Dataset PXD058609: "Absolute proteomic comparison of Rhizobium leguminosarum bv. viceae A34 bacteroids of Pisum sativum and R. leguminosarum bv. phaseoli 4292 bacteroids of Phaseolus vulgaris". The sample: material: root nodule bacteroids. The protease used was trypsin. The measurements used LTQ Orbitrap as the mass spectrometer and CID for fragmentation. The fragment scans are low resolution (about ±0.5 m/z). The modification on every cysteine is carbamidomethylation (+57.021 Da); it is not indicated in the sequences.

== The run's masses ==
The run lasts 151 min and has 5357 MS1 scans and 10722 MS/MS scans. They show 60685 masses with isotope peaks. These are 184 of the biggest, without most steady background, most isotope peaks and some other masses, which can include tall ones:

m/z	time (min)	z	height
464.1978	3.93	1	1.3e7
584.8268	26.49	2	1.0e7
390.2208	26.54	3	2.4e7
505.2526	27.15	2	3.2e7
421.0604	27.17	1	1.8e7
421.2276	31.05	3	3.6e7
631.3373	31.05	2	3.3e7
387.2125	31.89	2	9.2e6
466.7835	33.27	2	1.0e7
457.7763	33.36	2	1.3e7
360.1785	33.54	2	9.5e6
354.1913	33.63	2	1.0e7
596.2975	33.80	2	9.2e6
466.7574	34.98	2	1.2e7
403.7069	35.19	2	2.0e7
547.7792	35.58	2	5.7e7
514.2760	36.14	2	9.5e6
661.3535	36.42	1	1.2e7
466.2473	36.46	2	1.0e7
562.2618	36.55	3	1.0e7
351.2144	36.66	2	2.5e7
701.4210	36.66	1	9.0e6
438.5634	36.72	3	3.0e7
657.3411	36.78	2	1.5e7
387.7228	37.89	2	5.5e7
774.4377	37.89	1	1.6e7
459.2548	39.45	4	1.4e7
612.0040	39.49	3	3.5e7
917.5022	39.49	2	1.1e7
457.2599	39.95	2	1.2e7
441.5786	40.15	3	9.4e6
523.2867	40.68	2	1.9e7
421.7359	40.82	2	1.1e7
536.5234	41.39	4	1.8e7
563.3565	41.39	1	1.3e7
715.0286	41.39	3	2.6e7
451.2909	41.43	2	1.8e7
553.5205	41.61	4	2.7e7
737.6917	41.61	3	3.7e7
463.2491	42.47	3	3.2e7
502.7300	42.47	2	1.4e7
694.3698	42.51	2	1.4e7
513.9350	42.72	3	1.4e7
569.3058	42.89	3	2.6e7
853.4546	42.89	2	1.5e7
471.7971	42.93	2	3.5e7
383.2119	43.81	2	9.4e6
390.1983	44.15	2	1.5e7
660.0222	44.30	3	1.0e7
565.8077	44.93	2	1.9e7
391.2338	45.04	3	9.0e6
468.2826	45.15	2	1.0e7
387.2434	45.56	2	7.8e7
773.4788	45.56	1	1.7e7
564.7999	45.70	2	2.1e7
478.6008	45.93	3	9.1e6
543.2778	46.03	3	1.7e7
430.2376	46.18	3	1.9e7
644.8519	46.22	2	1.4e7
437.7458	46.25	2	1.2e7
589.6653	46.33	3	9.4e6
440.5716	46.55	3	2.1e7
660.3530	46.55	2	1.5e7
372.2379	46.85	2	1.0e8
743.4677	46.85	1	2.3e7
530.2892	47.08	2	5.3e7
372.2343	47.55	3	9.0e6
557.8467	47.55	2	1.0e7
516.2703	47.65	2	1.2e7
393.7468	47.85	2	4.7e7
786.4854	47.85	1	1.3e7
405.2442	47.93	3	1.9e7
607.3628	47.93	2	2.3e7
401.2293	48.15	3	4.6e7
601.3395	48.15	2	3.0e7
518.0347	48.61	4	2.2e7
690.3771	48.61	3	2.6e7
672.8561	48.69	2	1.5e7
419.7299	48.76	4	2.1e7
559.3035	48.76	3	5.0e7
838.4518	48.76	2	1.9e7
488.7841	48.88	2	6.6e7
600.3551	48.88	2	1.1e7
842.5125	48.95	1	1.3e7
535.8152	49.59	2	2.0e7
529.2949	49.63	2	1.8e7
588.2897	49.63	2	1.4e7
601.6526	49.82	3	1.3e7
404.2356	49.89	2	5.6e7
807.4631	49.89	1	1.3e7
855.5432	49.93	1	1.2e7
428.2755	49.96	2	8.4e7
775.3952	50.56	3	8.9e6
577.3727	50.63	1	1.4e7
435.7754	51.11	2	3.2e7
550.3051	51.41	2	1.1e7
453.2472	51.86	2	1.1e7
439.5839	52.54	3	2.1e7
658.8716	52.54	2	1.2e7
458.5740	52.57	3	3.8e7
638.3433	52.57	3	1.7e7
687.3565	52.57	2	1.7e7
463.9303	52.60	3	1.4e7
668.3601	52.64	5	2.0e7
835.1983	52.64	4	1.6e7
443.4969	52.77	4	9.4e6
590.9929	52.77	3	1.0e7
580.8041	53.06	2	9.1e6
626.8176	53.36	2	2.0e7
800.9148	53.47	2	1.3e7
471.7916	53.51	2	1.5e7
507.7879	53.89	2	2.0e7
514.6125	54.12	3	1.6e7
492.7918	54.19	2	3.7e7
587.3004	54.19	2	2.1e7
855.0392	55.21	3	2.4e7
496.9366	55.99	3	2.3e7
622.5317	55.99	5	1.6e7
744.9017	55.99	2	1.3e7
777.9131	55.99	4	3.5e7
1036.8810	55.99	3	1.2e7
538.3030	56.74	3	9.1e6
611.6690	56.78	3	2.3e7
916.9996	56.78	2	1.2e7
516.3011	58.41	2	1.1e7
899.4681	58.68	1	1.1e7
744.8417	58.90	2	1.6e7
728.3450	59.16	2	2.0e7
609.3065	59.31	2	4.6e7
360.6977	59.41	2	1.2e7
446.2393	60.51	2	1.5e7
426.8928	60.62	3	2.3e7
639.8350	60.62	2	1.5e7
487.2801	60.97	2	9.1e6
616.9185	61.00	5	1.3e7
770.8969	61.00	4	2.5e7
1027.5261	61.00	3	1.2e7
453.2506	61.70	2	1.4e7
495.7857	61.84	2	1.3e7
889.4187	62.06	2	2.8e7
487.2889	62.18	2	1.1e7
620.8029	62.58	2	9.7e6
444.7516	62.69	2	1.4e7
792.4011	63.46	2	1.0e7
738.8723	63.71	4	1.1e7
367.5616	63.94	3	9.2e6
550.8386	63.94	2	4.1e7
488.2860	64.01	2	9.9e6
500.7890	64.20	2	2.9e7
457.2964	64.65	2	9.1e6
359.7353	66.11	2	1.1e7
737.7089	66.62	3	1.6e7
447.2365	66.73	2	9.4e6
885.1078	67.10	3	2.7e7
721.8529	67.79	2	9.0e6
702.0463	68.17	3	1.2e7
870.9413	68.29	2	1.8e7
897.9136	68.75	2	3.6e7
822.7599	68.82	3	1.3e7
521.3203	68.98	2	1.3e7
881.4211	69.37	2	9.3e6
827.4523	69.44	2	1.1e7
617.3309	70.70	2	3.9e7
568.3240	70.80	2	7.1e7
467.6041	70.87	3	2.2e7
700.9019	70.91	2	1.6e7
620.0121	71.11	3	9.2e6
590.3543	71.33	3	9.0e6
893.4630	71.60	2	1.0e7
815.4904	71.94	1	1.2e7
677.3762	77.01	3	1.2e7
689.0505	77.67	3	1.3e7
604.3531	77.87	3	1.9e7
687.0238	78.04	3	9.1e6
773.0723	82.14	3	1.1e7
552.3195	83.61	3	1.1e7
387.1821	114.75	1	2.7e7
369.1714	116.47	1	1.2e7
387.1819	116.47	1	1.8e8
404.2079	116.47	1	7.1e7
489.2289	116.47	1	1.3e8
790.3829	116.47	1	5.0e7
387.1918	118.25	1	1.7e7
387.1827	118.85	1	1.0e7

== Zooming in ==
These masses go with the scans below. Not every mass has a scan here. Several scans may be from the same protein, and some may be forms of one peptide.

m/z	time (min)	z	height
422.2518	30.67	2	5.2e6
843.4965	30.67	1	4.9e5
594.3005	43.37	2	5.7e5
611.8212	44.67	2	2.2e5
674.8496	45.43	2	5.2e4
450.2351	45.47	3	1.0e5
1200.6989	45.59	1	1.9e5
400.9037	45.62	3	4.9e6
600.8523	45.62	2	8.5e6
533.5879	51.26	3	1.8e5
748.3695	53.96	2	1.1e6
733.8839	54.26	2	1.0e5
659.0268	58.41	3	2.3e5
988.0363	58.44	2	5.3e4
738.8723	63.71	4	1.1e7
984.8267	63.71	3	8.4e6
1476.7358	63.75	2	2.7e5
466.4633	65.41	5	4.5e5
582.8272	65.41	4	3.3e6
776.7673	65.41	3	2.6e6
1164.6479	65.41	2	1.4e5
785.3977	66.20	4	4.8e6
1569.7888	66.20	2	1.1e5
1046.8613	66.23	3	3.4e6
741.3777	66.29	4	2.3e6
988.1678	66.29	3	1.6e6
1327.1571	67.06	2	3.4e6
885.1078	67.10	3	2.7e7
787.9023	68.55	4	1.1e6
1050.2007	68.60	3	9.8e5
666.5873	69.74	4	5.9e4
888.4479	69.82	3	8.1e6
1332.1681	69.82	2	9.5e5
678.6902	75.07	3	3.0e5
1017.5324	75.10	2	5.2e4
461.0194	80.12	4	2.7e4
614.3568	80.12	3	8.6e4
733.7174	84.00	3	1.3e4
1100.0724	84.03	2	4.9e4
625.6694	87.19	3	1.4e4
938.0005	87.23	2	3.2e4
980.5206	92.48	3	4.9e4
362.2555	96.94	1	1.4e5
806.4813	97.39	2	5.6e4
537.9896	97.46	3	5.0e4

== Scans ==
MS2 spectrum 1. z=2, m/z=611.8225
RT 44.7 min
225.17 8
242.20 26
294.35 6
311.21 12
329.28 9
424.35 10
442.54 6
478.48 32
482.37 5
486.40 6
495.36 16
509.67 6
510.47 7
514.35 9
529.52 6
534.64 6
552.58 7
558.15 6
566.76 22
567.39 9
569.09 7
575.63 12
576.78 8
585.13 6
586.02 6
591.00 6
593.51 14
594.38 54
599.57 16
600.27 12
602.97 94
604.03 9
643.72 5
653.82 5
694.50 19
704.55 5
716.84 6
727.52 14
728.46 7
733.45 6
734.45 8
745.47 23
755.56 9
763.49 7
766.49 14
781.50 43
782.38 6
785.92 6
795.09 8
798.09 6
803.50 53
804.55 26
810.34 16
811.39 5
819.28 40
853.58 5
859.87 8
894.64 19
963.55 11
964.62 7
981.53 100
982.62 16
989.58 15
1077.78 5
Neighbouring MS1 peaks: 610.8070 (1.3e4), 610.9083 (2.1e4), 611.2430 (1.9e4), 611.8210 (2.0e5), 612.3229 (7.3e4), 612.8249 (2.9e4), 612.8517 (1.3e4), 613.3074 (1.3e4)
What each peak is:
* 478.48 = y4
* 593.51 = y5
* 694.50 = y6
* 781.50 = y7
* 894.64 = y8
* 981.53 = y9
* 242.20 = b2
* 329.28 = b3
* 442.54 = b4
* 529.52 = b5
* 745.47 = b7
* 763.49 = y7-H2O
* 963.55 = y9-H2O
* 225.17 = b2-NH3
* 311.21 = b3-H2O
* 424.35 = b4-H2O
* 727.52 = b7-H2O
* 602.97 = p-H2O++
* 782.38 = y7 isotope
* 982.62 = y9 isotope
Hits:
* IQSISTDPAYK, firm, 99%
Protein: Peptidase M20 dimerisation domain-containing protein (A4A59_33715, A0A154I8R1)

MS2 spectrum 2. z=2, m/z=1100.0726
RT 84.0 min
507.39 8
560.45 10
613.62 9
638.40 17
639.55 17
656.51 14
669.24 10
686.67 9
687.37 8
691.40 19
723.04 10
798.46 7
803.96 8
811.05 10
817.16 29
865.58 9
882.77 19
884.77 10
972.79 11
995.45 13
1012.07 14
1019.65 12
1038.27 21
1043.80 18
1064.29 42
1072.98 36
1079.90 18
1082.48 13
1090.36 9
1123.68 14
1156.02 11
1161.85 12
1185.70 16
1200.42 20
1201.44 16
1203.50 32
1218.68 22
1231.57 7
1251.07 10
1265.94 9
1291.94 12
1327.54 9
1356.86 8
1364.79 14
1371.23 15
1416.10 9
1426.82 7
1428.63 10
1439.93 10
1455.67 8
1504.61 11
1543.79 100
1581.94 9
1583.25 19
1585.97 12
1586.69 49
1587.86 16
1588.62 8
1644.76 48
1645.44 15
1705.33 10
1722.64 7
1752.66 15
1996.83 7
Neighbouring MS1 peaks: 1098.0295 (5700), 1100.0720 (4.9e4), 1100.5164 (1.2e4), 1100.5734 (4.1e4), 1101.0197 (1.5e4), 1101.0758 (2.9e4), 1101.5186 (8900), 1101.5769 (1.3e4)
What each peak is:
* 560.45 = y6
* 1019.65 = y10
* 1090.36 = y11
* 1218.68 = y12
* 1543.79 = y15
* 1644.76 = y16
* 656.51 = b6
* 1428.63 = y14-H2O
* 638.40 = b6-H2O
* 639.55 = b6-NH3
* 865.58 = b8-NH3
* 1364.79 = b13-H2O
Hits:
* NLTLLTPEVQASDAWLGGGEK, good, 90%
Protein: Taurine ABC transporter substrate-binding protein (A4U53_13880, A0A179BXX7)

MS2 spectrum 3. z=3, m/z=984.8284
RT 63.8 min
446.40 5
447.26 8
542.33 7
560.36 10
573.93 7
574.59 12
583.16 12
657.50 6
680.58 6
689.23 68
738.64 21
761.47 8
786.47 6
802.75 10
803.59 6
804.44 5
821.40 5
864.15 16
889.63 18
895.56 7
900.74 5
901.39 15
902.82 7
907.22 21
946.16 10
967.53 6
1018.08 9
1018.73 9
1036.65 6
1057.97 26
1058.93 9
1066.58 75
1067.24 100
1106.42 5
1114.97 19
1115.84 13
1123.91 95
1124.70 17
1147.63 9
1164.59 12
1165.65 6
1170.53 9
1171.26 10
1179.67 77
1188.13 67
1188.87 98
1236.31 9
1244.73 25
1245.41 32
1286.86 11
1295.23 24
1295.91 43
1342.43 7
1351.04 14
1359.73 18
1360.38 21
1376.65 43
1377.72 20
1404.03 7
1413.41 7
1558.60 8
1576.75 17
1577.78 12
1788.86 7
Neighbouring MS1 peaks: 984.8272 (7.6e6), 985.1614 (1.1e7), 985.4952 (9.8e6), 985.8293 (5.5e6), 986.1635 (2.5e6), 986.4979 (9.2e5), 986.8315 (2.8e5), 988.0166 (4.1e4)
What each peak is:
* 446.40 = y4
* 761.47 = y7
* 889.63 = y9
* 1036.65 = y10
* 1164.59 = y11
* 583.16 = y11++
* 1376.65 = y13
* 738.64 = y14++
* 802.75 = y15++
* 902.82 = y17++
* 946.16 = y18++
* 1018.08 = y20++
* 1066.58 = y21++
* 1123.91 = y22++
* 1188.13 = y23++
* 1244.73 = y24++
* 1295.23 = y25++
* 864.15 = y25+++
* 907.22 = y26+++
* 821.40 = b7
* 1576.75 = b15
* 1788.86 = b17
* 1404.03 = b27++
* 1147.63 = y11-NH3
* 447.26 = b4-H2O
* 560.36 = b5-H2O
* 901.39 = b8-NH3
* 689.23 = b6-H2O or y13++
* 1057.97 = y21-NH3++ or y21-H2O++
* 1359.73 = y26++ or y13-NH3
* 1165.65 = y11 isotope
* 1377.72 = y13 isotope
* 1577.78 = b15 isotope
Hits:
* SFETIENPGSSSLKVPDQFGASVEKGNK, firm, 99%
Protein: Phasin (GGE66_006090, A0A7W9ZYB1)

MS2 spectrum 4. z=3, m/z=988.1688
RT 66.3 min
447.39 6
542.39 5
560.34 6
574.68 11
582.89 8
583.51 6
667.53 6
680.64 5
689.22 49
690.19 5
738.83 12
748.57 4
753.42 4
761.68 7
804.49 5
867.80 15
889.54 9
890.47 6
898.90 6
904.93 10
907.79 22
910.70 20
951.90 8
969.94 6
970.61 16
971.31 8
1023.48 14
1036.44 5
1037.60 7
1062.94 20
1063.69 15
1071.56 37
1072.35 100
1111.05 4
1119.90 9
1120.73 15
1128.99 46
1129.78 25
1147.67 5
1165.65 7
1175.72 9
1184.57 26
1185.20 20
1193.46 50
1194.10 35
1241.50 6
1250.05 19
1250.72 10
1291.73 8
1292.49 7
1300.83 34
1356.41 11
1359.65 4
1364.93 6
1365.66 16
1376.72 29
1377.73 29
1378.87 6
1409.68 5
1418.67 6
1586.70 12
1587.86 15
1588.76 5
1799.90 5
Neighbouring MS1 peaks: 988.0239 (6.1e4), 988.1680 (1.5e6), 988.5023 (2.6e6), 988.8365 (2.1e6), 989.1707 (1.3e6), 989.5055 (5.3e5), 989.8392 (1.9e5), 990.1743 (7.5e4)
What each peak is:
* 761.68 = y7
* 889.54 = y9
* 1036.44 = y10
* 582.89 = y11++
* 1376.72 = y13
* 738.83 = y14++
* 907.79 = y17++
* 1023.48 = y20++
* 1071.56 = y21++
* 1128.99 = y22++
* 1193.46 = y23++
* 1364.93 = y26++
* 1586.70 = b15
* 1037.60 = b19++
* 1194.10 = b23++
* 1147.67 = y11-NH3
* 1119.90 = y22-H2O++
* 560.34 = b5-H2O
* 804.49 = b7-NH3
* 689.22 = y13++ or b6-H2O
* 1250.05 = y24++ or b24-H2O++
* 1377.73 = y13 isotope
Hits:
* SFETIENPGSSPLKVPDQFGASVEKGNK, firm, 99%
Protein: a variant or close relative of Phasin (GGE66_006090, A0A7W9ZYB1)

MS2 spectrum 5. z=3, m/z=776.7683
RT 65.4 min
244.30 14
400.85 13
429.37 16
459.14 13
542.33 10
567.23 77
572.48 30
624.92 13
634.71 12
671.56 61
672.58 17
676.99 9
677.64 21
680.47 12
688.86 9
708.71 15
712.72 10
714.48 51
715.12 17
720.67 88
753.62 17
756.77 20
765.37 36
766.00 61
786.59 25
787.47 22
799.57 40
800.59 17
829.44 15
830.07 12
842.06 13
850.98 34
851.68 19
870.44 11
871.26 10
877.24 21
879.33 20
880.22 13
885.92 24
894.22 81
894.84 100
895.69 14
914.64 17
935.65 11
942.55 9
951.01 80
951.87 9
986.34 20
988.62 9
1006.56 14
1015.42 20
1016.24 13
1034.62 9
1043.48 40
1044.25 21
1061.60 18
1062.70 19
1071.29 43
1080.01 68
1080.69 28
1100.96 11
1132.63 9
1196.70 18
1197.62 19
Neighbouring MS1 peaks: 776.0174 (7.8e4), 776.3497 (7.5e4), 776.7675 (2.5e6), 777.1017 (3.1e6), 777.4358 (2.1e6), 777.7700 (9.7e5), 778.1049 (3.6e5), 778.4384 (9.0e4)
What each peak is:
* 244.30 = y2
* 572.48 = y5
* 671.56 = y6
* 799.57 = y7
* 914.64 = y8
* 1061.60 = y9
* 1132.63 = y10
* 567.23 = y10++
* 688.86 = y12++
* 786.59 = y14++
* 850.98 = y15++
* 894.22 = y16++
* 951.01 = y17++
* 1015.42 = y18++
* 1080.01 = y19++
* 429.37 = b4
* 542.33 = b5
* 1196.70 = b11
* 634.71 = b12++
* 765.37 = b14++
* 829.44 = b15++
* 879.33 = b16++
* 986.34 = b18++
* 1043.48 = b19++
* 935.65 = b17++ or b9-H2O
* 672.58 = y6 isotope
* 800.59 = y7 isotope
Hits:
* AVEEISKPVKDAFDKVLTNPK, firm, 99%
Protein: a variant or close relative of Phasin (GGE66_006090, A0A7W9ZYB1)

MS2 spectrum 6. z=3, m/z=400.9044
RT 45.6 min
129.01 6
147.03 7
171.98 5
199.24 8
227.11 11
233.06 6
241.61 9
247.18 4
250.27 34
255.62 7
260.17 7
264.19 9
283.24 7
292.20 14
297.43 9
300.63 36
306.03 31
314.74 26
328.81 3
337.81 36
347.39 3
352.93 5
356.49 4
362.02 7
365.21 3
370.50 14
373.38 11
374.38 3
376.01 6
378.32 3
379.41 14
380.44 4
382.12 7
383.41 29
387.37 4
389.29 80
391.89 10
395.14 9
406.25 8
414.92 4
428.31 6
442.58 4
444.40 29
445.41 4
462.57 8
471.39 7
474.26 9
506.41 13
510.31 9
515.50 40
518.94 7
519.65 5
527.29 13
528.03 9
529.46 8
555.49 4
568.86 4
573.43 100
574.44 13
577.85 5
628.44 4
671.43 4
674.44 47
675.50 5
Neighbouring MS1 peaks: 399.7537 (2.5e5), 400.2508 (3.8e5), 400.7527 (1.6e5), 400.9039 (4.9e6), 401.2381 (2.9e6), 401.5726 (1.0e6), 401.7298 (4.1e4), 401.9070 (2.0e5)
What each peak is:
* 260.17 = y2
* 373.38 = y3
* 444.40 = y4
* 573.43 = y5
* 674.44 = y6
* 337.81 = y6++
* 387.37 = y7++
* 515.50 = y9++
* 428.31 = b4
* 527.29 = b5
* 264.19 = b5++
* 628.44 = b6
* 314.74 = b6++
* 379.41 = b7++
* 414.92 = b8++
* 471.39 = b9++
* 528.03 = b10++
* 506.41 = y9-H2O++
* 283.24 = b3-NH3
* 510.31 = b5-NH3
* 370.50 = b7-H2O++
* 395.14 = p-H2O+++
* 374.38 = y3 isotope
* 445.41 = y4 isotope
* 574.44 = y5 isotope
* 675.50 = y6 isotope
Hits:
* GNKQVTEALLK, firm, 99%
Protein: a variant or close relative of Phasin (GGE66_006090, A0A7W9ZYB1)

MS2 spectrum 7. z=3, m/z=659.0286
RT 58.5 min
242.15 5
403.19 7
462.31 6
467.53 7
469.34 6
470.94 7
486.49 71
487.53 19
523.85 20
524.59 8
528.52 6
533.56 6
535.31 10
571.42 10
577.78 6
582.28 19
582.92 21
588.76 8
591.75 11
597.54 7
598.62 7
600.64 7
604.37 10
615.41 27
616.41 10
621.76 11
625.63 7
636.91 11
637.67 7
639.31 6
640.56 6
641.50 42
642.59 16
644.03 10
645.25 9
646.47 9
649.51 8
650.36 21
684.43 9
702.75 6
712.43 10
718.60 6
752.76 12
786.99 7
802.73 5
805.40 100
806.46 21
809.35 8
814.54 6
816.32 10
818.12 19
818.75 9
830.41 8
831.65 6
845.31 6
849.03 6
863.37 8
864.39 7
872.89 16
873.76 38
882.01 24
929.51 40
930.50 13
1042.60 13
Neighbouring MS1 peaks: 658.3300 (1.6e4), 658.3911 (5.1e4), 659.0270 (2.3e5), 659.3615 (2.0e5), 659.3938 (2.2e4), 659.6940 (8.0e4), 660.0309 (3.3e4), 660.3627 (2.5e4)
What each peak is:
* 805.40 = y7
* 467.53 = y8++
* 523.85 = y9++
* 752.76 = y13++
* 818.12 = y14++
* 882.01 = y15++
* 571.42 = b5
* 814.54 = b7
* 929.51 = b8
* 1042.60 = b9
* 604.37 = y5-NH3
* 806.46 = y7 isotope
* 930.50 = b8 isotope
Hits:
* IVQMVKDDLKPSEIMTK, firm, 99%
Protein: L-arabinonate dehydratase (araD, B5ZZ34)

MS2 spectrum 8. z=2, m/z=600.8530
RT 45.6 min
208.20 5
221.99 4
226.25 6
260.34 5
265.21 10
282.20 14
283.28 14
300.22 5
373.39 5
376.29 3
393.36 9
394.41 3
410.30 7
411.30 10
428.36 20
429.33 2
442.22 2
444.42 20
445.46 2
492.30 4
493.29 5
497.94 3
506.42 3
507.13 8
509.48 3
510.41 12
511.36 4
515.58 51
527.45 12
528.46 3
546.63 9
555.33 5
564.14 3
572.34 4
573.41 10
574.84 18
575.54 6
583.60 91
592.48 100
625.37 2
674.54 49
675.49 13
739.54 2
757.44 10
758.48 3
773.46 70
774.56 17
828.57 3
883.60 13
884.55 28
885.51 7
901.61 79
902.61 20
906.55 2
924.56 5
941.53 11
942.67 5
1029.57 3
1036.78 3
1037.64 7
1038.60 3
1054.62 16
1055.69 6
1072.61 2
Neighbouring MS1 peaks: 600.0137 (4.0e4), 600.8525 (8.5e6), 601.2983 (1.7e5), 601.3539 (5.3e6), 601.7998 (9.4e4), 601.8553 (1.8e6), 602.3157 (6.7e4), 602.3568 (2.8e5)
Same neutral mass as scan 6, at another charge and at about the same time. Shared peaks include that scan's b4, b5, y2, y3, y4, y5, y6 and y9++.
What each peak is:
* 260.34 = y2
* 373.39 = y3
* 444.42 = y4
* 573.41 = y5
* 674.54 = y6
* 773.46 = y7
* 901.61 = y8
* 515.58 = y9++
* 300.22 = b3
* 428.36 = b4
* 527.45 = b5
* 757.44 = b7
* 828.57 = b8
* 941.53 = b9
* 1054.62 = b10
* 555.33 = y5-H2O
* 883.60 = y8-H2O
* 884.55 = y8-NH3
* 282.20 = b3-H2O
* 283.28 = b3-NH3
* 410.30 = b4-H2O
* 411.30 = b4-NH3
* 509.48 = b5-H2O
* 510.41 = b5-NH3
* 739.54 = b7-H2O
* 924.56 = b9-NH3
* 1036.78 = b10-H2O
* 1037.64 = b10-NH3
* 429.33 = b4 isotope
* 445.46 = y4 isotope
* 511.36 = b5-NH3 isotope
* 528.46 = b5 isotope
* 675.49 = y6 isotope
* 758.48 = b7 isotope
* 774.56 = y7 isotope
* 885.51 = y8-NH3 isotope
* 902.61 = y8 isotope
* 942.67 = b9 isotope
* 1038.60 = b10-NH3 isotope
* 1055.69 = b10 isotope
Hits:
* GNKQVTEALLK, firm, 99%
Protein: a variant or close relative of Phasin (GGE66_006090, A0A7W9ZYB1)

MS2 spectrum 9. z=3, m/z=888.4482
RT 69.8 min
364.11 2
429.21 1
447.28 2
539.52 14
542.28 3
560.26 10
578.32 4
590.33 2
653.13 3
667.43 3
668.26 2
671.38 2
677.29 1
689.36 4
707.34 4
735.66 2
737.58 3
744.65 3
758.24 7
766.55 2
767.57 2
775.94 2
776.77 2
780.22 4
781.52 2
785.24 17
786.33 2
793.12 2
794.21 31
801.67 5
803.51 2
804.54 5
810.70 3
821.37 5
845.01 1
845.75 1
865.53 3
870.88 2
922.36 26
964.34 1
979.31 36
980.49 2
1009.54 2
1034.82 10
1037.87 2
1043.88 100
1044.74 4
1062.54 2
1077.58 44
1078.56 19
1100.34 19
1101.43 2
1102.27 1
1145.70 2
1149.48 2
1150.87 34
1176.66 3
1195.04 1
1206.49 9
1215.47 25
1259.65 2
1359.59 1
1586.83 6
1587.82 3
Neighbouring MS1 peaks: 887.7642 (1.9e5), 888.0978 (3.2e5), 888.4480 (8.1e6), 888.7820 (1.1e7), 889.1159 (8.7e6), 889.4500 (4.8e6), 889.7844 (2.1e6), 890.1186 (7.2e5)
Against scan 4, this peptide measures about 299.16 Da lighter. Recurring here: scan 4's b15. Moved by the same mass, divided by the ion's charge: scan 4's y10 to 737.58 (y7 here), y13 to 1077.58 (y10 here), y21++ to 922.36 (y18++ here), y22++ to 979.31 (y19++ here), y23++ to 1043.88 (y20++ here).
What each peak is:
* 737.58 = y7
* 865.53 = y8
* 1077.58 = y10
* 539.52 = y10++
* 1176.66 = y11
* 801.67 = y15++
* 922.36 = y18++
* 979.31 = y19++
* 1043.88 = y20++
* 1100.34 = y21++
* 1150.87 = y22++
* 1215.47 = y23++
* 578.32 = b5
* 707.34 = b6
* 821.37 = b7
* 1062.54 = b10
* 1149.48 = b11
* 744.65 = b14++
* 1586.83 = b15
* 794.21 = b15++
* 1034.82 = y20-H2O++
* 447.28 = b4-H2O
* 560.26 = b5-H2O
* 689.36 = b6-H2O
* 803.51 = b7-H2O
* 785.24 = b15-H2O++ or b15-NH3++
* 1206.49 = y23-H2O++ or y23-NH3++
* 1078.56 = y10 isotope
* 1587.82 = b15 isotope
Hits:
* SFETIENPGSSPLKVPDQFGASVEK, firm, 99%
Protein: a variant or close relative of Phasin (GGE66_006090, A0A7W9ZYB1)

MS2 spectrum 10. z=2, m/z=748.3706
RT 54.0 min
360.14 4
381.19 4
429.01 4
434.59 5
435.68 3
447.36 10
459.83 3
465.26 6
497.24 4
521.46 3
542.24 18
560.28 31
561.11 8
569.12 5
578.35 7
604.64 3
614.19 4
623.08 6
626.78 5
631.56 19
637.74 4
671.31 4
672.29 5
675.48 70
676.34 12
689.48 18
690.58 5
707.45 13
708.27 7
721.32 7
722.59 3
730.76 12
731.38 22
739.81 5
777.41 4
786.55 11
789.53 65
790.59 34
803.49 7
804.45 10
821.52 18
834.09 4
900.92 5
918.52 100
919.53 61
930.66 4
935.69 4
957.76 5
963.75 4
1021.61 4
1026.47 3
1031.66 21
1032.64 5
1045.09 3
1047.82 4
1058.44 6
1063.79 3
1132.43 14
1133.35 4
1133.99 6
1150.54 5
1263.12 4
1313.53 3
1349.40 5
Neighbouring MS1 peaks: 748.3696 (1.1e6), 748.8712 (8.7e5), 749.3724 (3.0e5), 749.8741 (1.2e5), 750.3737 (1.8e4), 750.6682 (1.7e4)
What each peak is:
* 521.46 = y5
* 675.48 = y7
* 789.53 = y8
* 918.52 = y9
* 1031.66 = y10
* 631.56 = y12++
* 465.26 = b4
* 707.45 = b6
* 821.52 = b7
* 447.36 = b4-H2O
* 560.28 = b5-H2O
* 689.48 = b6-H2O
* 803.49 = b7-H2O
* 804.45 = b7-NH3
* 1132.43 = b11-NH3
* 561.11 = b5-H2O isotope
* 676.34 = y7 isotope
* 690.58 = b6-H2O isotope
* 708.27 = b6 isotope
* 790.59 = y8 isotope
* 919.53 = y9 isotope
* 1032.64 = y10 isotope
* 1133.35 = b11-NH3 isotope
Hits:
* SFETIENPGSSSLK, firm, 99%
Protein: Phasin (GGE66_006090, A0A7W9ZYB1)

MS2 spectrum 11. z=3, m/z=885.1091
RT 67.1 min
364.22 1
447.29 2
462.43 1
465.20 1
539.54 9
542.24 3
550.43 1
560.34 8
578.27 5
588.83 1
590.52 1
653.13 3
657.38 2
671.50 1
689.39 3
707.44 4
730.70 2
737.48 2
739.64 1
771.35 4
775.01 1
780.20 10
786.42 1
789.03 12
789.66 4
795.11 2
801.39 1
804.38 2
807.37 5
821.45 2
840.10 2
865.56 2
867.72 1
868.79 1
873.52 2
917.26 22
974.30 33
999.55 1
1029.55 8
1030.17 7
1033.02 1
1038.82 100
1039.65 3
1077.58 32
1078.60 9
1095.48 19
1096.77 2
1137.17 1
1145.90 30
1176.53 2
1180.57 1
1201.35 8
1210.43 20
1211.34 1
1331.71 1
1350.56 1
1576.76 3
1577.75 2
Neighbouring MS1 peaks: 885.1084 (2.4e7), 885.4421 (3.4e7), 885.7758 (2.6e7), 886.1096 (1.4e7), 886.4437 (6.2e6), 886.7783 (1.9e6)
Relative to scan 3, this peptide measures about 299.16 Da lighter. The peaks in common include scan 3's b7 and b15. Moved by the same mass, divided by the ion's charge: that scan's y13 to 1077.58 (y10 here), y15++ to 653.13 (y12++ here), y21++ to 917.26 (y18++ here), y22++ to 974.30 (y19++ here), y23++ to 1038.82 (y20++ here).
What each peak is:
* 1077.58 = y10
* 539.54 = y10++
* 1176.53 = y11
* 653.13 = y12++
* 917.26 = y18++
* 974.30 = y19++
* 1038.82 = y20++
* 1095.48 = y21++
* 1145.90 = y22++
* 1210.43 = y23++
* 807.37 = y23+++
* 578.27 = b5
* 707.44 = b6
* 821.45 = b7
* 1576.76 = b15
* 789.03 = b15++
* 1096.77 = b21++
* 1029.55 = y20-H2O++
* 1201.35 = y23-H2O++
* 689.39 = b6-H2O
* 780.20 = b15-H2O++
* 560.34 = b5-H2O or y16+++
* 1078.60 = y10 isotope
* 1577.75 = b15 isotope
Hits:
* SFETIENPGSSSLKVPDQFGASVEK, firm, 99%
Protein: Phasin (GGE66_006090, A0A7W9ZYB1)

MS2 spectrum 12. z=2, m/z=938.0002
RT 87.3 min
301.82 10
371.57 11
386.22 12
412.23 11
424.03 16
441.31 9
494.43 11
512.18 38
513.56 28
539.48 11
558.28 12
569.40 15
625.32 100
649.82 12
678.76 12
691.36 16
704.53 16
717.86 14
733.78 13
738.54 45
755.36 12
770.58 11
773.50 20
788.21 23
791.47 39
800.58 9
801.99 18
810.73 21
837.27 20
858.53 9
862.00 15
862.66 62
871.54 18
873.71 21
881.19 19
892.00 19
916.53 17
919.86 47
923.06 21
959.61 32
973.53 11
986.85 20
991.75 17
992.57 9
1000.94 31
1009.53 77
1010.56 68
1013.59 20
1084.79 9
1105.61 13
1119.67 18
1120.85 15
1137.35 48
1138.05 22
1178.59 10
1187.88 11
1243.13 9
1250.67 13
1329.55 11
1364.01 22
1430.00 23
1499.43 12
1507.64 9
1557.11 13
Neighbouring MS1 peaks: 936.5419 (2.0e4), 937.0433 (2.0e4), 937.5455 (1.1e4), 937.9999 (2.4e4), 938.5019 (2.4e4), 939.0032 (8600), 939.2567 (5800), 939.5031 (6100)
What each peak is:
* 704.53 = y7
* 791.47 = y8
* 862.66 = y9
* 1009.53 = y10
* 1137.35 = y11
* 569.40 = y11++
* 1250.67 = y12
* 1364.01 = y13
* 717.86 = y14++
* 441.31 = b4
* 512.18 = b5
* 625.32 = b6
* 738.54 = b7
* 1013.59 = b9
* 1084.79 = b10
* 558.28 = y5-H2O
* 1119.67 = y11-H2O
* 494.43 = b5-H2O
* 773.50 = y8-H2O or y15-H2O++
* 1120.85 = y11-H2O isotope
Hits:
* (pyro)-QVTEALLKFASGAEATQK, firm, 99%
Protein: a variant or close relative of Phasin (GGE66_006090, A0A7W9ZYB1)

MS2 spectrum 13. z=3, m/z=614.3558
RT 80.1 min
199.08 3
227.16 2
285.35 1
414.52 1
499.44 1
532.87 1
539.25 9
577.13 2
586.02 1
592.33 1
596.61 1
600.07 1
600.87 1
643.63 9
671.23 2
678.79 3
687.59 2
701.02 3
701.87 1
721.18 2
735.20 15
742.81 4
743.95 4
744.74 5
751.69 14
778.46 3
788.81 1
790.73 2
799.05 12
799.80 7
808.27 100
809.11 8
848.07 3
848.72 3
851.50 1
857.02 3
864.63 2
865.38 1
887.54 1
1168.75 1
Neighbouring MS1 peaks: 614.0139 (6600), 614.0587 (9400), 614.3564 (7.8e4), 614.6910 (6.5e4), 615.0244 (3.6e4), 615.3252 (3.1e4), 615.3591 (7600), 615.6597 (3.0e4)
What each peak is:
* 643.63 = y11++
* 701.02 = y12++
* 751.69 = y13++
* 808.27 = y14++
* 539.25 = y14+++
* 864.63 = y15++
* 227.16 = b2
* 671.23 = b6
* 1168.75 = b10
* 848.07 = b15++
* 799.05 = y14-H2O++
* 199.08 = a2
Hits:
* LILTDDLIRDALRADK, firm, 99%
Protein: Ribosome maturation factor RimP (rimP, A0A7G6RH42)

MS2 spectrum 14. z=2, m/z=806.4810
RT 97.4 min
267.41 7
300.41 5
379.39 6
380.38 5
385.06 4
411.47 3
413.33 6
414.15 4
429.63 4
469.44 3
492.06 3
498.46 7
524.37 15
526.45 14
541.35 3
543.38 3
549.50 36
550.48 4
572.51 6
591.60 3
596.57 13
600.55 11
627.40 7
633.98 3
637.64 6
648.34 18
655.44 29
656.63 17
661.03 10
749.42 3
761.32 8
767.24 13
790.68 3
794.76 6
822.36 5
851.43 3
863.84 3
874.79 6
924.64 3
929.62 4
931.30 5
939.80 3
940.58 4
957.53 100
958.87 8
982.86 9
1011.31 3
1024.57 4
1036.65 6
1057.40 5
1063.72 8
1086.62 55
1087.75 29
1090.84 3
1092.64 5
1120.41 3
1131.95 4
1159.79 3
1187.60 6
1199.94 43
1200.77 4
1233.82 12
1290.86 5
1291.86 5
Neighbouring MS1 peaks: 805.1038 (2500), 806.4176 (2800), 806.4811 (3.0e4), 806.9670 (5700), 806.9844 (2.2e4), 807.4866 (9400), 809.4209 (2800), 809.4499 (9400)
What each peak is:
* 379.39 = y3
* 549.50 = y5
* 648.34 = y6
* 957.53 = y9
* 1086.62 = y10
* 1199.94 = y11
* 600.55 = y11++
* 300.41 = b3
* 413.33 = b4
* 526.45 = b5
* 655.44 = b6
* 851.43 = b8
* 1063.72 = b10
* 1233.82 = b12
* 1290.86 = b13
* 940.58 = y9-NH3
* 498.46 = a5
* 627.40 = a6
* 550.48 = y5 isotope
* 1087.75 = y10 isotope
* 1200.77 = y11 isotope
Hits:
* LADIIEPVLVGIGFR, tentative, 50%
* LADIIEPVLVGLGFR, tentative, 50%
I/L variants: identical fragment masses.
Protein: Ribosome maturation factor RimP (rimP, A0A7G6RH42)

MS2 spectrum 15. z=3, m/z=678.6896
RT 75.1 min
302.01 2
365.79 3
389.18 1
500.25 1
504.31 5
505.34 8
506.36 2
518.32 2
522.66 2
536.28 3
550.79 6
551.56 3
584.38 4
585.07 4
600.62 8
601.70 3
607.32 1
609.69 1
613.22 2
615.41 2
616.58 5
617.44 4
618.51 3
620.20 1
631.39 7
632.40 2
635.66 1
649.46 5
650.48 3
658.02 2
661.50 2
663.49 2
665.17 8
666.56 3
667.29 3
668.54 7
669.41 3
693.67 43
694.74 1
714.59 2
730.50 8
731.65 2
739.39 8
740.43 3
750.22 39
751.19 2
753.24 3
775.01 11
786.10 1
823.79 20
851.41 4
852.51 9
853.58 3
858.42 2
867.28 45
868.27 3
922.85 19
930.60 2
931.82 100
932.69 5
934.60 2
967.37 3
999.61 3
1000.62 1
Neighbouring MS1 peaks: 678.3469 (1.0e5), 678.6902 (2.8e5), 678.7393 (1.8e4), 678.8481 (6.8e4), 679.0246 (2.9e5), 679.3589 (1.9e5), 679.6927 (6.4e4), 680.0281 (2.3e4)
What each peak is:
* 730.50 = y7
* 550.79 = y11++
* 600.62 = y12++
* 665.17 = y13++
* 693.67 = y14++
* 750.22 = y15++
* 823.79 = y16++
* 867.28 = y17++
* 931.82 = y18++
* 536.28 = b5
* 649.46 = b6
* 518.32 = b5-H2O
* 631.39 = b6-H2O
* 922.85 = y18-H2O++ or y18-NH3++
* 632.40 = b6-H2O isotope
* 731.65 = y7 isotope
Hits:
* TAESFLGEVGLSIPSGEKGR, firm, 99%
Protein: Peptidase M20 dimerisation domain-containing protein (A4A59_33715, A0A154I8R1)

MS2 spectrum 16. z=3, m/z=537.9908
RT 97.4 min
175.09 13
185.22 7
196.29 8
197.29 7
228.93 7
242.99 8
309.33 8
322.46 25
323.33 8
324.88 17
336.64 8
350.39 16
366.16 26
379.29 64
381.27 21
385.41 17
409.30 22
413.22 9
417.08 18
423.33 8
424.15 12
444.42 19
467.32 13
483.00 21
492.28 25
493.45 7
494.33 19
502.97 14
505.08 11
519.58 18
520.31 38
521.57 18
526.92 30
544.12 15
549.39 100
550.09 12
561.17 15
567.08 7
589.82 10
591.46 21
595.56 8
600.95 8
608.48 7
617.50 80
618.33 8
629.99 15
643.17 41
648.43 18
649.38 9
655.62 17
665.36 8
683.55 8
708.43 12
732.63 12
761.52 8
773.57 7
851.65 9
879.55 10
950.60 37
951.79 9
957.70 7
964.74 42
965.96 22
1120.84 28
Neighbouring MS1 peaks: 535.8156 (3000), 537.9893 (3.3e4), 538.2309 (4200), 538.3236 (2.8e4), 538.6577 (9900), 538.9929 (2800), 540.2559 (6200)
What each peak is:
* 175.09 = y1
* 322.46 = y2
* 379.29 = y3
* 492.28 = y4
* 549.39 = y5
* 648.43 = y6
* 324.88 = y6++
* 761.52 = y7
* 381.27 = y7++
* 957.70 = y9
* 544.12 = y10++
* 185.22 = b2
* 413.22 = b4
* 655.62 = b6
* 851.65 = b8
* 964.74 = b9
* 483.00 = b9++
* 1120.84 = b11
* 561.17 = b11++
* 617.50 = b12++
* 608.48 = b12-H2O++
* 385.41 = a4
* 493.45 = y4 isotope
* 649.38 = y6 isotope
Hits:
* LADIIEPVLVGIGFR, tentative, 50%
* LADIIEPVLVGLGFR, tentative, 50%
I/L variants: identical fragment masses.
Protein: Ribosome maturation factor RimP (rimP, A0A7G6RH42)

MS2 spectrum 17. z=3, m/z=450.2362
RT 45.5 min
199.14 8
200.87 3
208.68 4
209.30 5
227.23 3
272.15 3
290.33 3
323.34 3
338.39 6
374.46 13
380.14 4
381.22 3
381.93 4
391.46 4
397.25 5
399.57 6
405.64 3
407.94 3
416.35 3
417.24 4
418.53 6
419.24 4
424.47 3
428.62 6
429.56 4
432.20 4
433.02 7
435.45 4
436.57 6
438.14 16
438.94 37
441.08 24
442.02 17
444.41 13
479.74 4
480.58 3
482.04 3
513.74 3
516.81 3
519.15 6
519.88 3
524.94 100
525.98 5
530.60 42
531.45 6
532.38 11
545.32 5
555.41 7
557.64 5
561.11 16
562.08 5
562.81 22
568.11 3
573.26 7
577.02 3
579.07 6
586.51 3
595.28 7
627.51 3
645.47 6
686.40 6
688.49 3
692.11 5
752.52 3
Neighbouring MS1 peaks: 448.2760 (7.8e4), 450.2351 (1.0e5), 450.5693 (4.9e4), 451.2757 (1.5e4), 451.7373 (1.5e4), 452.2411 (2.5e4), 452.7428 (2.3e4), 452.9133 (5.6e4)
What each peak is:
* 417.24 = y3
* 532.38 = y4
* 645.47 = y5
* 530.60 = y9++
* 444.41 = p-H2O+++
Hits:
* CETSILIDNRK, firm, 99%
Protein: Ribosome maturation factor RimP (rimP, A0A7G6RH42)

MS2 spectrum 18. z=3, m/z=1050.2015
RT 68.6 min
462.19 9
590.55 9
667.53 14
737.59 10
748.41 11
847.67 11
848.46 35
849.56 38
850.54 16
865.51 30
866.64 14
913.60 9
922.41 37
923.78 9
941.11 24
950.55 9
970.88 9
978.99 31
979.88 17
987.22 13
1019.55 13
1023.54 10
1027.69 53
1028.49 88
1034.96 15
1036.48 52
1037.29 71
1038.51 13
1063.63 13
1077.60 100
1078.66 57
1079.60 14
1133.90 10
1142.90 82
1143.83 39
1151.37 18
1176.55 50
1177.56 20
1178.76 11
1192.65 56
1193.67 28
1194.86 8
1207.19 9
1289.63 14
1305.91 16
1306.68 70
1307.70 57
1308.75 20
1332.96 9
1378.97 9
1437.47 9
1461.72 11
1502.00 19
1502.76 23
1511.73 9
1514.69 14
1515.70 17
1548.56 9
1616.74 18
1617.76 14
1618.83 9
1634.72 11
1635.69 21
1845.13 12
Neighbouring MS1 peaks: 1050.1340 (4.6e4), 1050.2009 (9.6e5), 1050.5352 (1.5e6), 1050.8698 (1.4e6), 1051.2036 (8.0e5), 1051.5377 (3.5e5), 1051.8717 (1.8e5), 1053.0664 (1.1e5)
Relative to scan 9, the neutral mass is about 485.26 Da heavier. Shared peaks include that scan's y8, y10, y11, y18++ and y19++. Shifted by that mass, divided by the ion's charge: scan 9's b5 to 1063.63 (b9 here), b6 to 1192.65 (b10 here), b7 to 1306.68 (b11 here), b11 to 1634.72 (b15 here), b14++ to 987.22 (b18++ here).
What each peak is:
* 462.19 = y4
* 865.51 = y8
* 1077.60 = y10
* 1176.55 = y11
* 922.41 = y18++
* 978.99 = y19++
* 849.56 = b7
* 950.55 = b8
* 1063.63 = b9
* 1192.65 = b10
* 1306.68 = b11
* 1634.72 = b15
* 987.22 = b18++
* 1036.48 = b19++
* 1142.90 = b21++
* 1437.47 = b27++
* 1502.00 = b28++
* 1289.63 = b11-NH3
* 1027.69 = b19-H2O++
* 1378.97 = b26-H2O++
* 850.54 = b7 isotope
* 1078.66 = y10 isotope
* 1177.56 = y11 isotope
* 1193.67 = b10 isotope
* 1307.70 = b11 isotope
Hits:
* ISERSFETIENPGSSPLKVPDQFGASVEK, firm, 99%
Protein: a variant or close relative of Phasin (GGE66_006090, A0A7W9ZYB1)

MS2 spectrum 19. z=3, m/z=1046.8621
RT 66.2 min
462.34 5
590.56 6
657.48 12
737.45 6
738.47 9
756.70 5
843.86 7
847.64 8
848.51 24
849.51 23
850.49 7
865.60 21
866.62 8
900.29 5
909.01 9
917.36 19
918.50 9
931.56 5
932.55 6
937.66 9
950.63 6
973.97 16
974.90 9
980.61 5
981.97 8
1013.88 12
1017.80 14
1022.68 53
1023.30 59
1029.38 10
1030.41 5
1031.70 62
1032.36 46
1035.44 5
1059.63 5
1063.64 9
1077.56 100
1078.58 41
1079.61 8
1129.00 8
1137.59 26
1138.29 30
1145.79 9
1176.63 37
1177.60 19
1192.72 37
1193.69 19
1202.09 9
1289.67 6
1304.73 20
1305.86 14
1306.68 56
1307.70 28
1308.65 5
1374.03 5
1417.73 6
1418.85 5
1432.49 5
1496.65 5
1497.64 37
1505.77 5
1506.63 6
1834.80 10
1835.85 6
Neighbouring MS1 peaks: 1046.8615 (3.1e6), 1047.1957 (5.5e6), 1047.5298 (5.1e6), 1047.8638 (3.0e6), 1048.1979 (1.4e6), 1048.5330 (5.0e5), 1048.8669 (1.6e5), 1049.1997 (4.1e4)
Relative to scan 11, the neutral mass is about 485.26 Da heavier. Shared peaks include scan 11's y10, y11, y18++, y19++ and y22++. Moved by the same mass, divided by the ion's charge: that scan's b5 to 1063.64 (b9 here), b6 to 1192.72 (b10 here), b7 to 1306.68 (b11 here), b15++ to 1031.70 (b19++ here).
What each peak is:
* 462.34 = y4
* 737.45 = y7
* 865.60 = y8
* 980.61 = y9
* 1077.56 = y10
* 1176.63 = y11
* 1304.73 = y12
* 1417.73 = y13
* 917.36 = y18++
* 973.97 = y19++
* 1145.79 = y22++
* 950.63 = b8
* 1063.64 = b9
* 1192.72 = b10
* 1306.68 = b11
* 1834.80 = b17
* 981.97 = b18++
* 1031.70 = b19++
* 1137.59 = b21++
* 1202.09 = b22++
* 1432.49 = b27++
* 1496.65 = b28++
* 848.51 = y8-NH3
* 1059.63 = y10-H2O
* 932.55 = b8-H2O
* 1289.67 = b11-NH3
* 909.01 = b17-H2O++
* 1022.68 = b19-H2O++
* 866.62 = y8 isotope
* 1078.58 = y10 isotope
* 1177.60 = y11 isotope
* 1193.69 = b10 isotope
* 1305.86 = y12 isotope
* 1307.70 = b11 isotope
* 1418.85 = y13 isotope
* 1835.85 = b17 isotope
Hits:
* ISERSFETIENPGSSSLKVPDQFGASVEK, firm, 99%
Protein: Phasin (GGE66_006090, A0A7W9ZYB1)

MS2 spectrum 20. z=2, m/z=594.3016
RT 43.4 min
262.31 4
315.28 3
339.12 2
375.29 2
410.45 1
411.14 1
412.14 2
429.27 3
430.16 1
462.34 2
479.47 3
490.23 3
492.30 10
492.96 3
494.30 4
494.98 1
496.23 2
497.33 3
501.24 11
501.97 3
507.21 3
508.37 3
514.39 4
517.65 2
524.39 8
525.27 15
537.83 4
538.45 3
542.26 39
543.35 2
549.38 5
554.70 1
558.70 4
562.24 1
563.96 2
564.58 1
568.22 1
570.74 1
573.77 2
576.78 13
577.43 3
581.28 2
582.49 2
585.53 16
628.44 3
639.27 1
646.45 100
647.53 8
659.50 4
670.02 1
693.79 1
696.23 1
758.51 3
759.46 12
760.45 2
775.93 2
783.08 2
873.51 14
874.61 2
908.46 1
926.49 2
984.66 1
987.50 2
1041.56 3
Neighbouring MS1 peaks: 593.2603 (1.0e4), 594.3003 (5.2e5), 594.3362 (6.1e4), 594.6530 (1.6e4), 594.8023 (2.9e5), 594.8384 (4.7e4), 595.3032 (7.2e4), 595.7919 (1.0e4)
What each peak is:
* 262.31 = y2
* 462.34 = y4
* 549.38 = y5
* 646.45 = y6
* 759.46 = y7
* 873.51 = y8
* 501.24 = y9++
* 315.28 = b3
* 429.27 = b4
* 542.26 = b5
* 926.49 = b9
* 1041.56 = b10
* 628.44 = y6-H2O
* 492.30 = y9-H2O++
* 524.39 = b5-H2O
* 525.27 = b5-NH3
* 514.39 = a5
* 585.53 = p-H2O++
* 430.16 = b4 isotope
* 543.35 = b5 isotope
* 647.53 = y6 isotope
* 760.45 = y7 isotope
* 874.61 = y8 isotope
Hits:
* ADQNLPSSLDK, firm, 99%
Protein: Peptidase M20 dimerisation domain-containing protein (A4A59_33715, A0A154I8R1)

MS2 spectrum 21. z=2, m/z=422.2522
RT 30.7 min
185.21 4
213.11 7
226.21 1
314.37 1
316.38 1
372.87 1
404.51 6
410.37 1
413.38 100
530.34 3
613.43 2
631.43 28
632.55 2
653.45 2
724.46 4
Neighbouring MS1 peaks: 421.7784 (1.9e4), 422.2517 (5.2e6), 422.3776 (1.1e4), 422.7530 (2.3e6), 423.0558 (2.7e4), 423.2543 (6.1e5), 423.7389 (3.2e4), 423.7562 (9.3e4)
What each peak is:
* 530.34 = y5
* 631.43 = y6
* 213.11 = b2
* 653.45 = b6
* 724.46 = b7
* 185.21 = a2
* 413.38 = p-H2O++
* 632.55 = y6 isotope
Hits:
* VLTNPKAT, firm, 99%
Protein: a variant or close relative of Phasin (GGE66_006090, A0A7W9ZYB1)

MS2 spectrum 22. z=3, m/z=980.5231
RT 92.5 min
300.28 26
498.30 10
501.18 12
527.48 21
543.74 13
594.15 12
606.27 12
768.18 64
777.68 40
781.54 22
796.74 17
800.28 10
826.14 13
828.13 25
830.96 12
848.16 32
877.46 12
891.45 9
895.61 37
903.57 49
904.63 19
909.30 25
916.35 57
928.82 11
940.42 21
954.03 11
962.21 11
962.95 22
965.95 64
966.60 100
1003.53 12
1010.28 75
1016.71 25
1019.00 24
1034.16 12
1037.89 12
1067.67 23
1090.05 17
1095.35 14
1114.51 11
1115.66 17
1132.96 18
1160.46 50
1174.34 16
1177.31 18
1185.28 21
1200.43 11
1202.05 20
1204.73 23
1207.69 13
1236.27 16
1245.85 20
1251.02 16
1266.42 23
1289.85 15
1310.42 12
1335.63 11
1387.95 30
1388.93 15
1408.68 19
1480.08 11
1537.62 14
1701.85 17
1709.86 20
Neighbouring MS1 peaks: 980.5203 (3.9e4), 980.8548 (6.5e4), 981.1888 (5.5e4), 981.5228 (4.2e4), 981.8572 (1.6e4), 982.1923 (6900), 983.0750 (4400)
What each peak is:
* 903.57 = y8
* 1016.71 = y9
* 1160.46 = y11
* 501.18 = b5
* 768.18 = b14++
* 796.74 = b15++
* 962.95 = b19++
* 1019.00 = b20++
* 1067.67 = b21++
* 1202.05 = b24++
* 1010.28 = b20-H2O++
* 904.63 = y8 isotope
Hits:
* NALSDEWPKPAIVIGMGGSIPIVGDFQK, fair, 80%
* something unlisted, speculative, 20%
Protein: Peptidase M20 dimerisation domain-containing protein (A4A59_33715, A0A154I8R1), if the peptide is right

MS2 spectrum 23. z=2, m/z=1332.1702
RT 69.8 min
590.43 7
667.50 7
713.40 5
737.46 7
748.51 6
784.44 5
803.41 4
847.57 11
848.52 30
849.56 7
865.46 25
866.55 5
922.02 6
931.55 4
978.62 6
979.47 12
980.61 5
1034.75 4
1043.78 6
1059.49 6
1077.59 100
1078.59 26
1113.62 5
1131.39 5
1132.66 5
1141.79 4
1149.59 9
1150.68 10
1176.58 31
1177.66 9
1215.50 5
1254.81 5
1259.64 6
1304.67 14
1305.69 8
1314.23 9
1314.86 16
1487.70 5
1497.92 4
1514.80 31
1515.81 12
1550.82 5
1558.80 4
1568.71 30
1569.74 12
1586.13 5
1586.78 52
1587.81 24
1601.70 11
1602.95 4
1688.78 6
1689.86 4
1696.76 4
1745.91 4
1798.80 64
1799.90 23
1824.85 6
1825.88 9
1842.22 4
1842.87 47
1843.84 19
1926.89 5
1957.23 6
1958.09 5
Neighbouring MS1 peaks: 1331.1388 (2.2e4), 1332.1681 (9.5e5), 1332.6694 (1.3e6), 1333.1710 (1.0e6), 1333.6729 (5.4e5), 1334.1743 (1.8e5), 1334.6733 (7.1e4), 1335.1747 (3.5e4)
The same neutral mass as scan 9, in a different charge state and at about the same time. Shared peaks include scan 9's b15, y7, y8, y10, y11, y18++, y19++ and y22++.
What each peak is:
* 590.43 = y6
* 737.46 = y7
* 865.46 = y8
* 1077.59 = y10
* 1176.58 = y11
* 1304.67 = y12
* 1514.80 = y14
* 1601.70 = y15
* 1688.78 = y16
* 1745.91 = y17
* 1842.87 = y18
* 922.02 = y18++
* 979.47 = y19++
* 1150.68 = y22++
* 1149.59 = b11
* 1487.70 = b14
* 1586.78 = b15
* 1798.80 = b17
* 1926.89 = b18
* 1059.49 = y10-H2O
* 1824.85 = y18-H2O
* 1825.88 = y18-NH3
* 803.41 = b7-H2O
* 1131.39 = b11-H2O
* 1568.71 = b15-H2O
* 1558.80 = a15
* 866.55 = y8 isotope
* 1078.59 = y10 isotope
* 1177.66 = y11 isotope
* 1305.69 = y12 isotope
* 1515.81 = y14 isotope
* 1587.81 = b15 isotope
* 1689.86 = y16 isotope
* 1799.90 = b17 isotope
* 1843.84 = y18 isotope
Hits:
* SFETIENPGSSPLKVPDQFGASVEK, firm, 99%
Protein: a variant or close relative of Phasin (GGE66_006090, A0A7W9ZYB1)

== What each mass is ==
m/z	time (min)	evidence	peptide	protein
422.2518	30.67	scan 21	VLTNPKAT	a variant or close relative of Phasin (A0A7W9ZYB1)
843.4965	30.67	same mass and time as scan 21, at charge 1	VLTNPKAT	a variant or close relative of Phasin (A0A7W9ZYB1)
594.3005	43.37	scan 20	ADQNLPSSLDK	Peptidase M20 dimerisation domain-containing protein (A0A154I8R1)
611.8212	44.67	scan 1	IQSISTDPAYK	Peptidase M20 dimerisation domain-containing protein (A0A154I8R1)
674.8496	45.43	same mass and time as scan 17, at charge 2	CETSILIDNRK	rimP
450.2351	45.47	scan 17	CETSILIDNRK	rimP
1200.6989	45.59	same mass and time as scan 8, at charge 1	GNKQVTEALLK	a variant or close relative of Phasin (A0A7W9ZYB1)
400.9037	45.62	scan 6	GNKQVTEALLK	a variant or close relative of Phasin (A0A7W9ZYB1)
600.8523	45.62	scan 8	GNKQVTEALLK	a variant or close relative of Phasin (A0A7W9ZYB1)
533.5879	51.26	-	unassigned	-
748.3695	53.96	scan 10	SFETIENPGSSSLK	Phasin (A0A7W9ZYB1)
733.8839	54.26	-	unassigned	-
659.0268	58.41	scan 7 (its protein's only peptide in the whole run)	IVQMVKDDLKPSEIMTK	araD (rests on one peptide)
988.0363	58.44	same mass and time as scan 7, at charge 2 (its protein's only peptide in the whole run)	IVQMVKDDLKPSEIMTK	araD (rests on one peptide)
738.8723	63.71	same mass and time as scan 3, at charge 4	SFETIENPGSSSLKVPDQFGASVEKGNK	Phasin (A0A7W9ZYB1)
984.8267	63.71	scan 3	SFETIENPGSSSLKVPDQFGASVEKGNK	Phasin (A0A7W9ZYB1)
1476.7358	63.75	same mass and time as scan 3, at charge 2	SFETIENPGSSSLKVPDQFGASVEKGNK	Phasin (A0A7W9ZYB1)
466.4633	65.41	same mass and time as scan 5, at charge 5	AVEEISKPVKDAFDKVLTNPK	a variant or close relative of Phasin (A0A7W9ZYB1)
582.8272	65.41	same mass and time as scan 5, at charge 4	AVEEISKPVKDAFDKVLTNPK	a variant or close relative of Phasin (A0A7W9ZYB1)
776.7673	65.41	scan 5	AVEEISKPVKDAFDKVLTNPK	a variant or close relative of Phasin (A0A7W9ZYB1)
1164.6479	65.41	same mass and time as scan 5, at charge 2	AVEEISKPVKDAFDKVLTNPK	a variant or close relative of Phasin (A0A7W9ZYB1)
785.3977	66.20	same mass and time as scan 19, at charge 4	ISERSFETIENPGSSSLKVPDQFGASVEK	Phasin (A0A7W9ZYB1)
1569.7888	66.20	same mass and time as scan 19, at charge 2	ISERSFETIENPGSSSLKVPDQFGASVEK	Phasin (A0A7W9ZYB1)
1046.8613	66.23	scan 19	ISERSFETIENPGSSSLKVPDQFGASVEK	Phasin (A0A7W9ZYB1)
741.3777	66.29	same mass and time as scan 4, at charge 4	SFETIENPGSSPLKVPDQFGASVEKGNK	a variant or close relative of Phasin (A0A7W9ZYB1)
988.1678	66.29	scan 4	SFETIENPGSSPLKVPDQFGASVEKGNK	a variant or close relative of Phasin (A0A7W9ZYB1)
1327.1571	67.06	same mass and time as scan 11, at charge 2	SFETIENPGSSSLKVPDQFGASVEK	Phasin (A0A7W9ZYB1)
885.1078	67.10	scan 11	SFETIENPGSSSLKVPDQFGASVEK	Phasin (A0A7W9ZYB1)
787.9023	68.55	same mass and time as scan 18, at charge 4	ISERSFETIENPGSSPLKVPDQFGASVEK	a variant or close relative of Phasin (A0A7W9ZYB1)
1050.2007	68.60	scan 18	ISERSFETIENPGSSPLKVPDQFGASVEK	a variant or close relative of Phasin (A0A7W9ZYB1)
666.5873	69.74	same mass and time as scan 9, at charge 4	SFETIENPGSSPLKVPDQFGASVEK	a variant or close relative of Phasin (A0A7W9ZYB1)
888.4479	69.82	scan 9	SFETIENPGSSPLKVPDQFGASVEK	a variant or close relative of Phasin (A0A7W9ZYB1)
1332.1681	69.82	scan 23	SFETIENPGSSPLKVPDQFGASVEK	a variant or close relative of Phasin (A0A7W9ZYB1)
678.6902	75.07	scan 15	TAESFLGEVGLSIPSGEKGR	Peptidase M20 dimerisation domain-containing protein (A0A154I8R1)
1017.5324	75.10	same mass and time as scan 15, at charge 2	TAESFLGEVGLSIPSGEKGR	Peptidase M20 dimerisation domain-containing protein (A0A154I8R1)
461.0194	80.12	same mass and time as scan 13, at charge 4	LILTDDLIRDALRADK	rimP
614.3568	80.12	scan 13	LILTDDLIRDALRADK	rimP
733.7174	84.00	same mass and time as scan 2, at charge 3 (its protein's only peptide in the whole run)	NLTLLTPEVQASDAWLGGGEK	Taurine ABC transporter substrate-binding protein (A0A179BXX7) (rests on one peptide)
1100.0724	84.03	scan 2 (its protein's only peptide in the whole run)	NLTLLTPEVQASDAWLGGGEK	Taurine ABC transporter substrate-binding protein (A0A179BXX7) (rests on one peptide)
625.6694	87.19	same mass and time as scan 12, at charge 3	(pyro)-QVTEALLKFASGAEATQK	a variant or close relative of Phasin (A0A7W9ZYB1)
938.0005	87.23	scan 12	(pyro)-QVTEALLKFASGAEATQK	a variant or close relative of Phasin (A0A7W9ZYB1)
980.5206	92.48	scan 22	NALSDEWPKPAIVIGMGGSIPIVGDFQK (uncertain)	Peptidase M20 dimerisation domain-containing protein (A0A154I8R1), if the peptide is right
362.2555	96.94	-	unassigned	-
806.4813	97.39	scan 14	LADIIEPVLVGIGFR (I or L uncertain)	rimP
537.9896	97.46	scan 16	LADIIEPVLVGIGFR (I or L uncertain)	rimP

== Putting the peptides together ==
- Scans 1, 15 and 20: 3 peptides of Peptidase M20 dimerisation domain-containing protein (A4A59_33715, A0A154I8R1). These scans cover residues 11-21, 28-38 and 276-295 of its 462 residues. Scan 22 may belong here too.
- Scans 3, 4, 5, 6, 8, 9, 10, 11, 12, 18, 19, 21 and 23: 11 peptides of Phasin (GGE66_006090, A0A7W9ZYB1) or of its close relatives.
- Scans 13, 14, 16 and 17: 3 peptides of Ribosome maturation factor RimP (rimP, A0A7G6RH42). These scans cover residues 25-39, 119-129 and 170-185 of its 201 residues.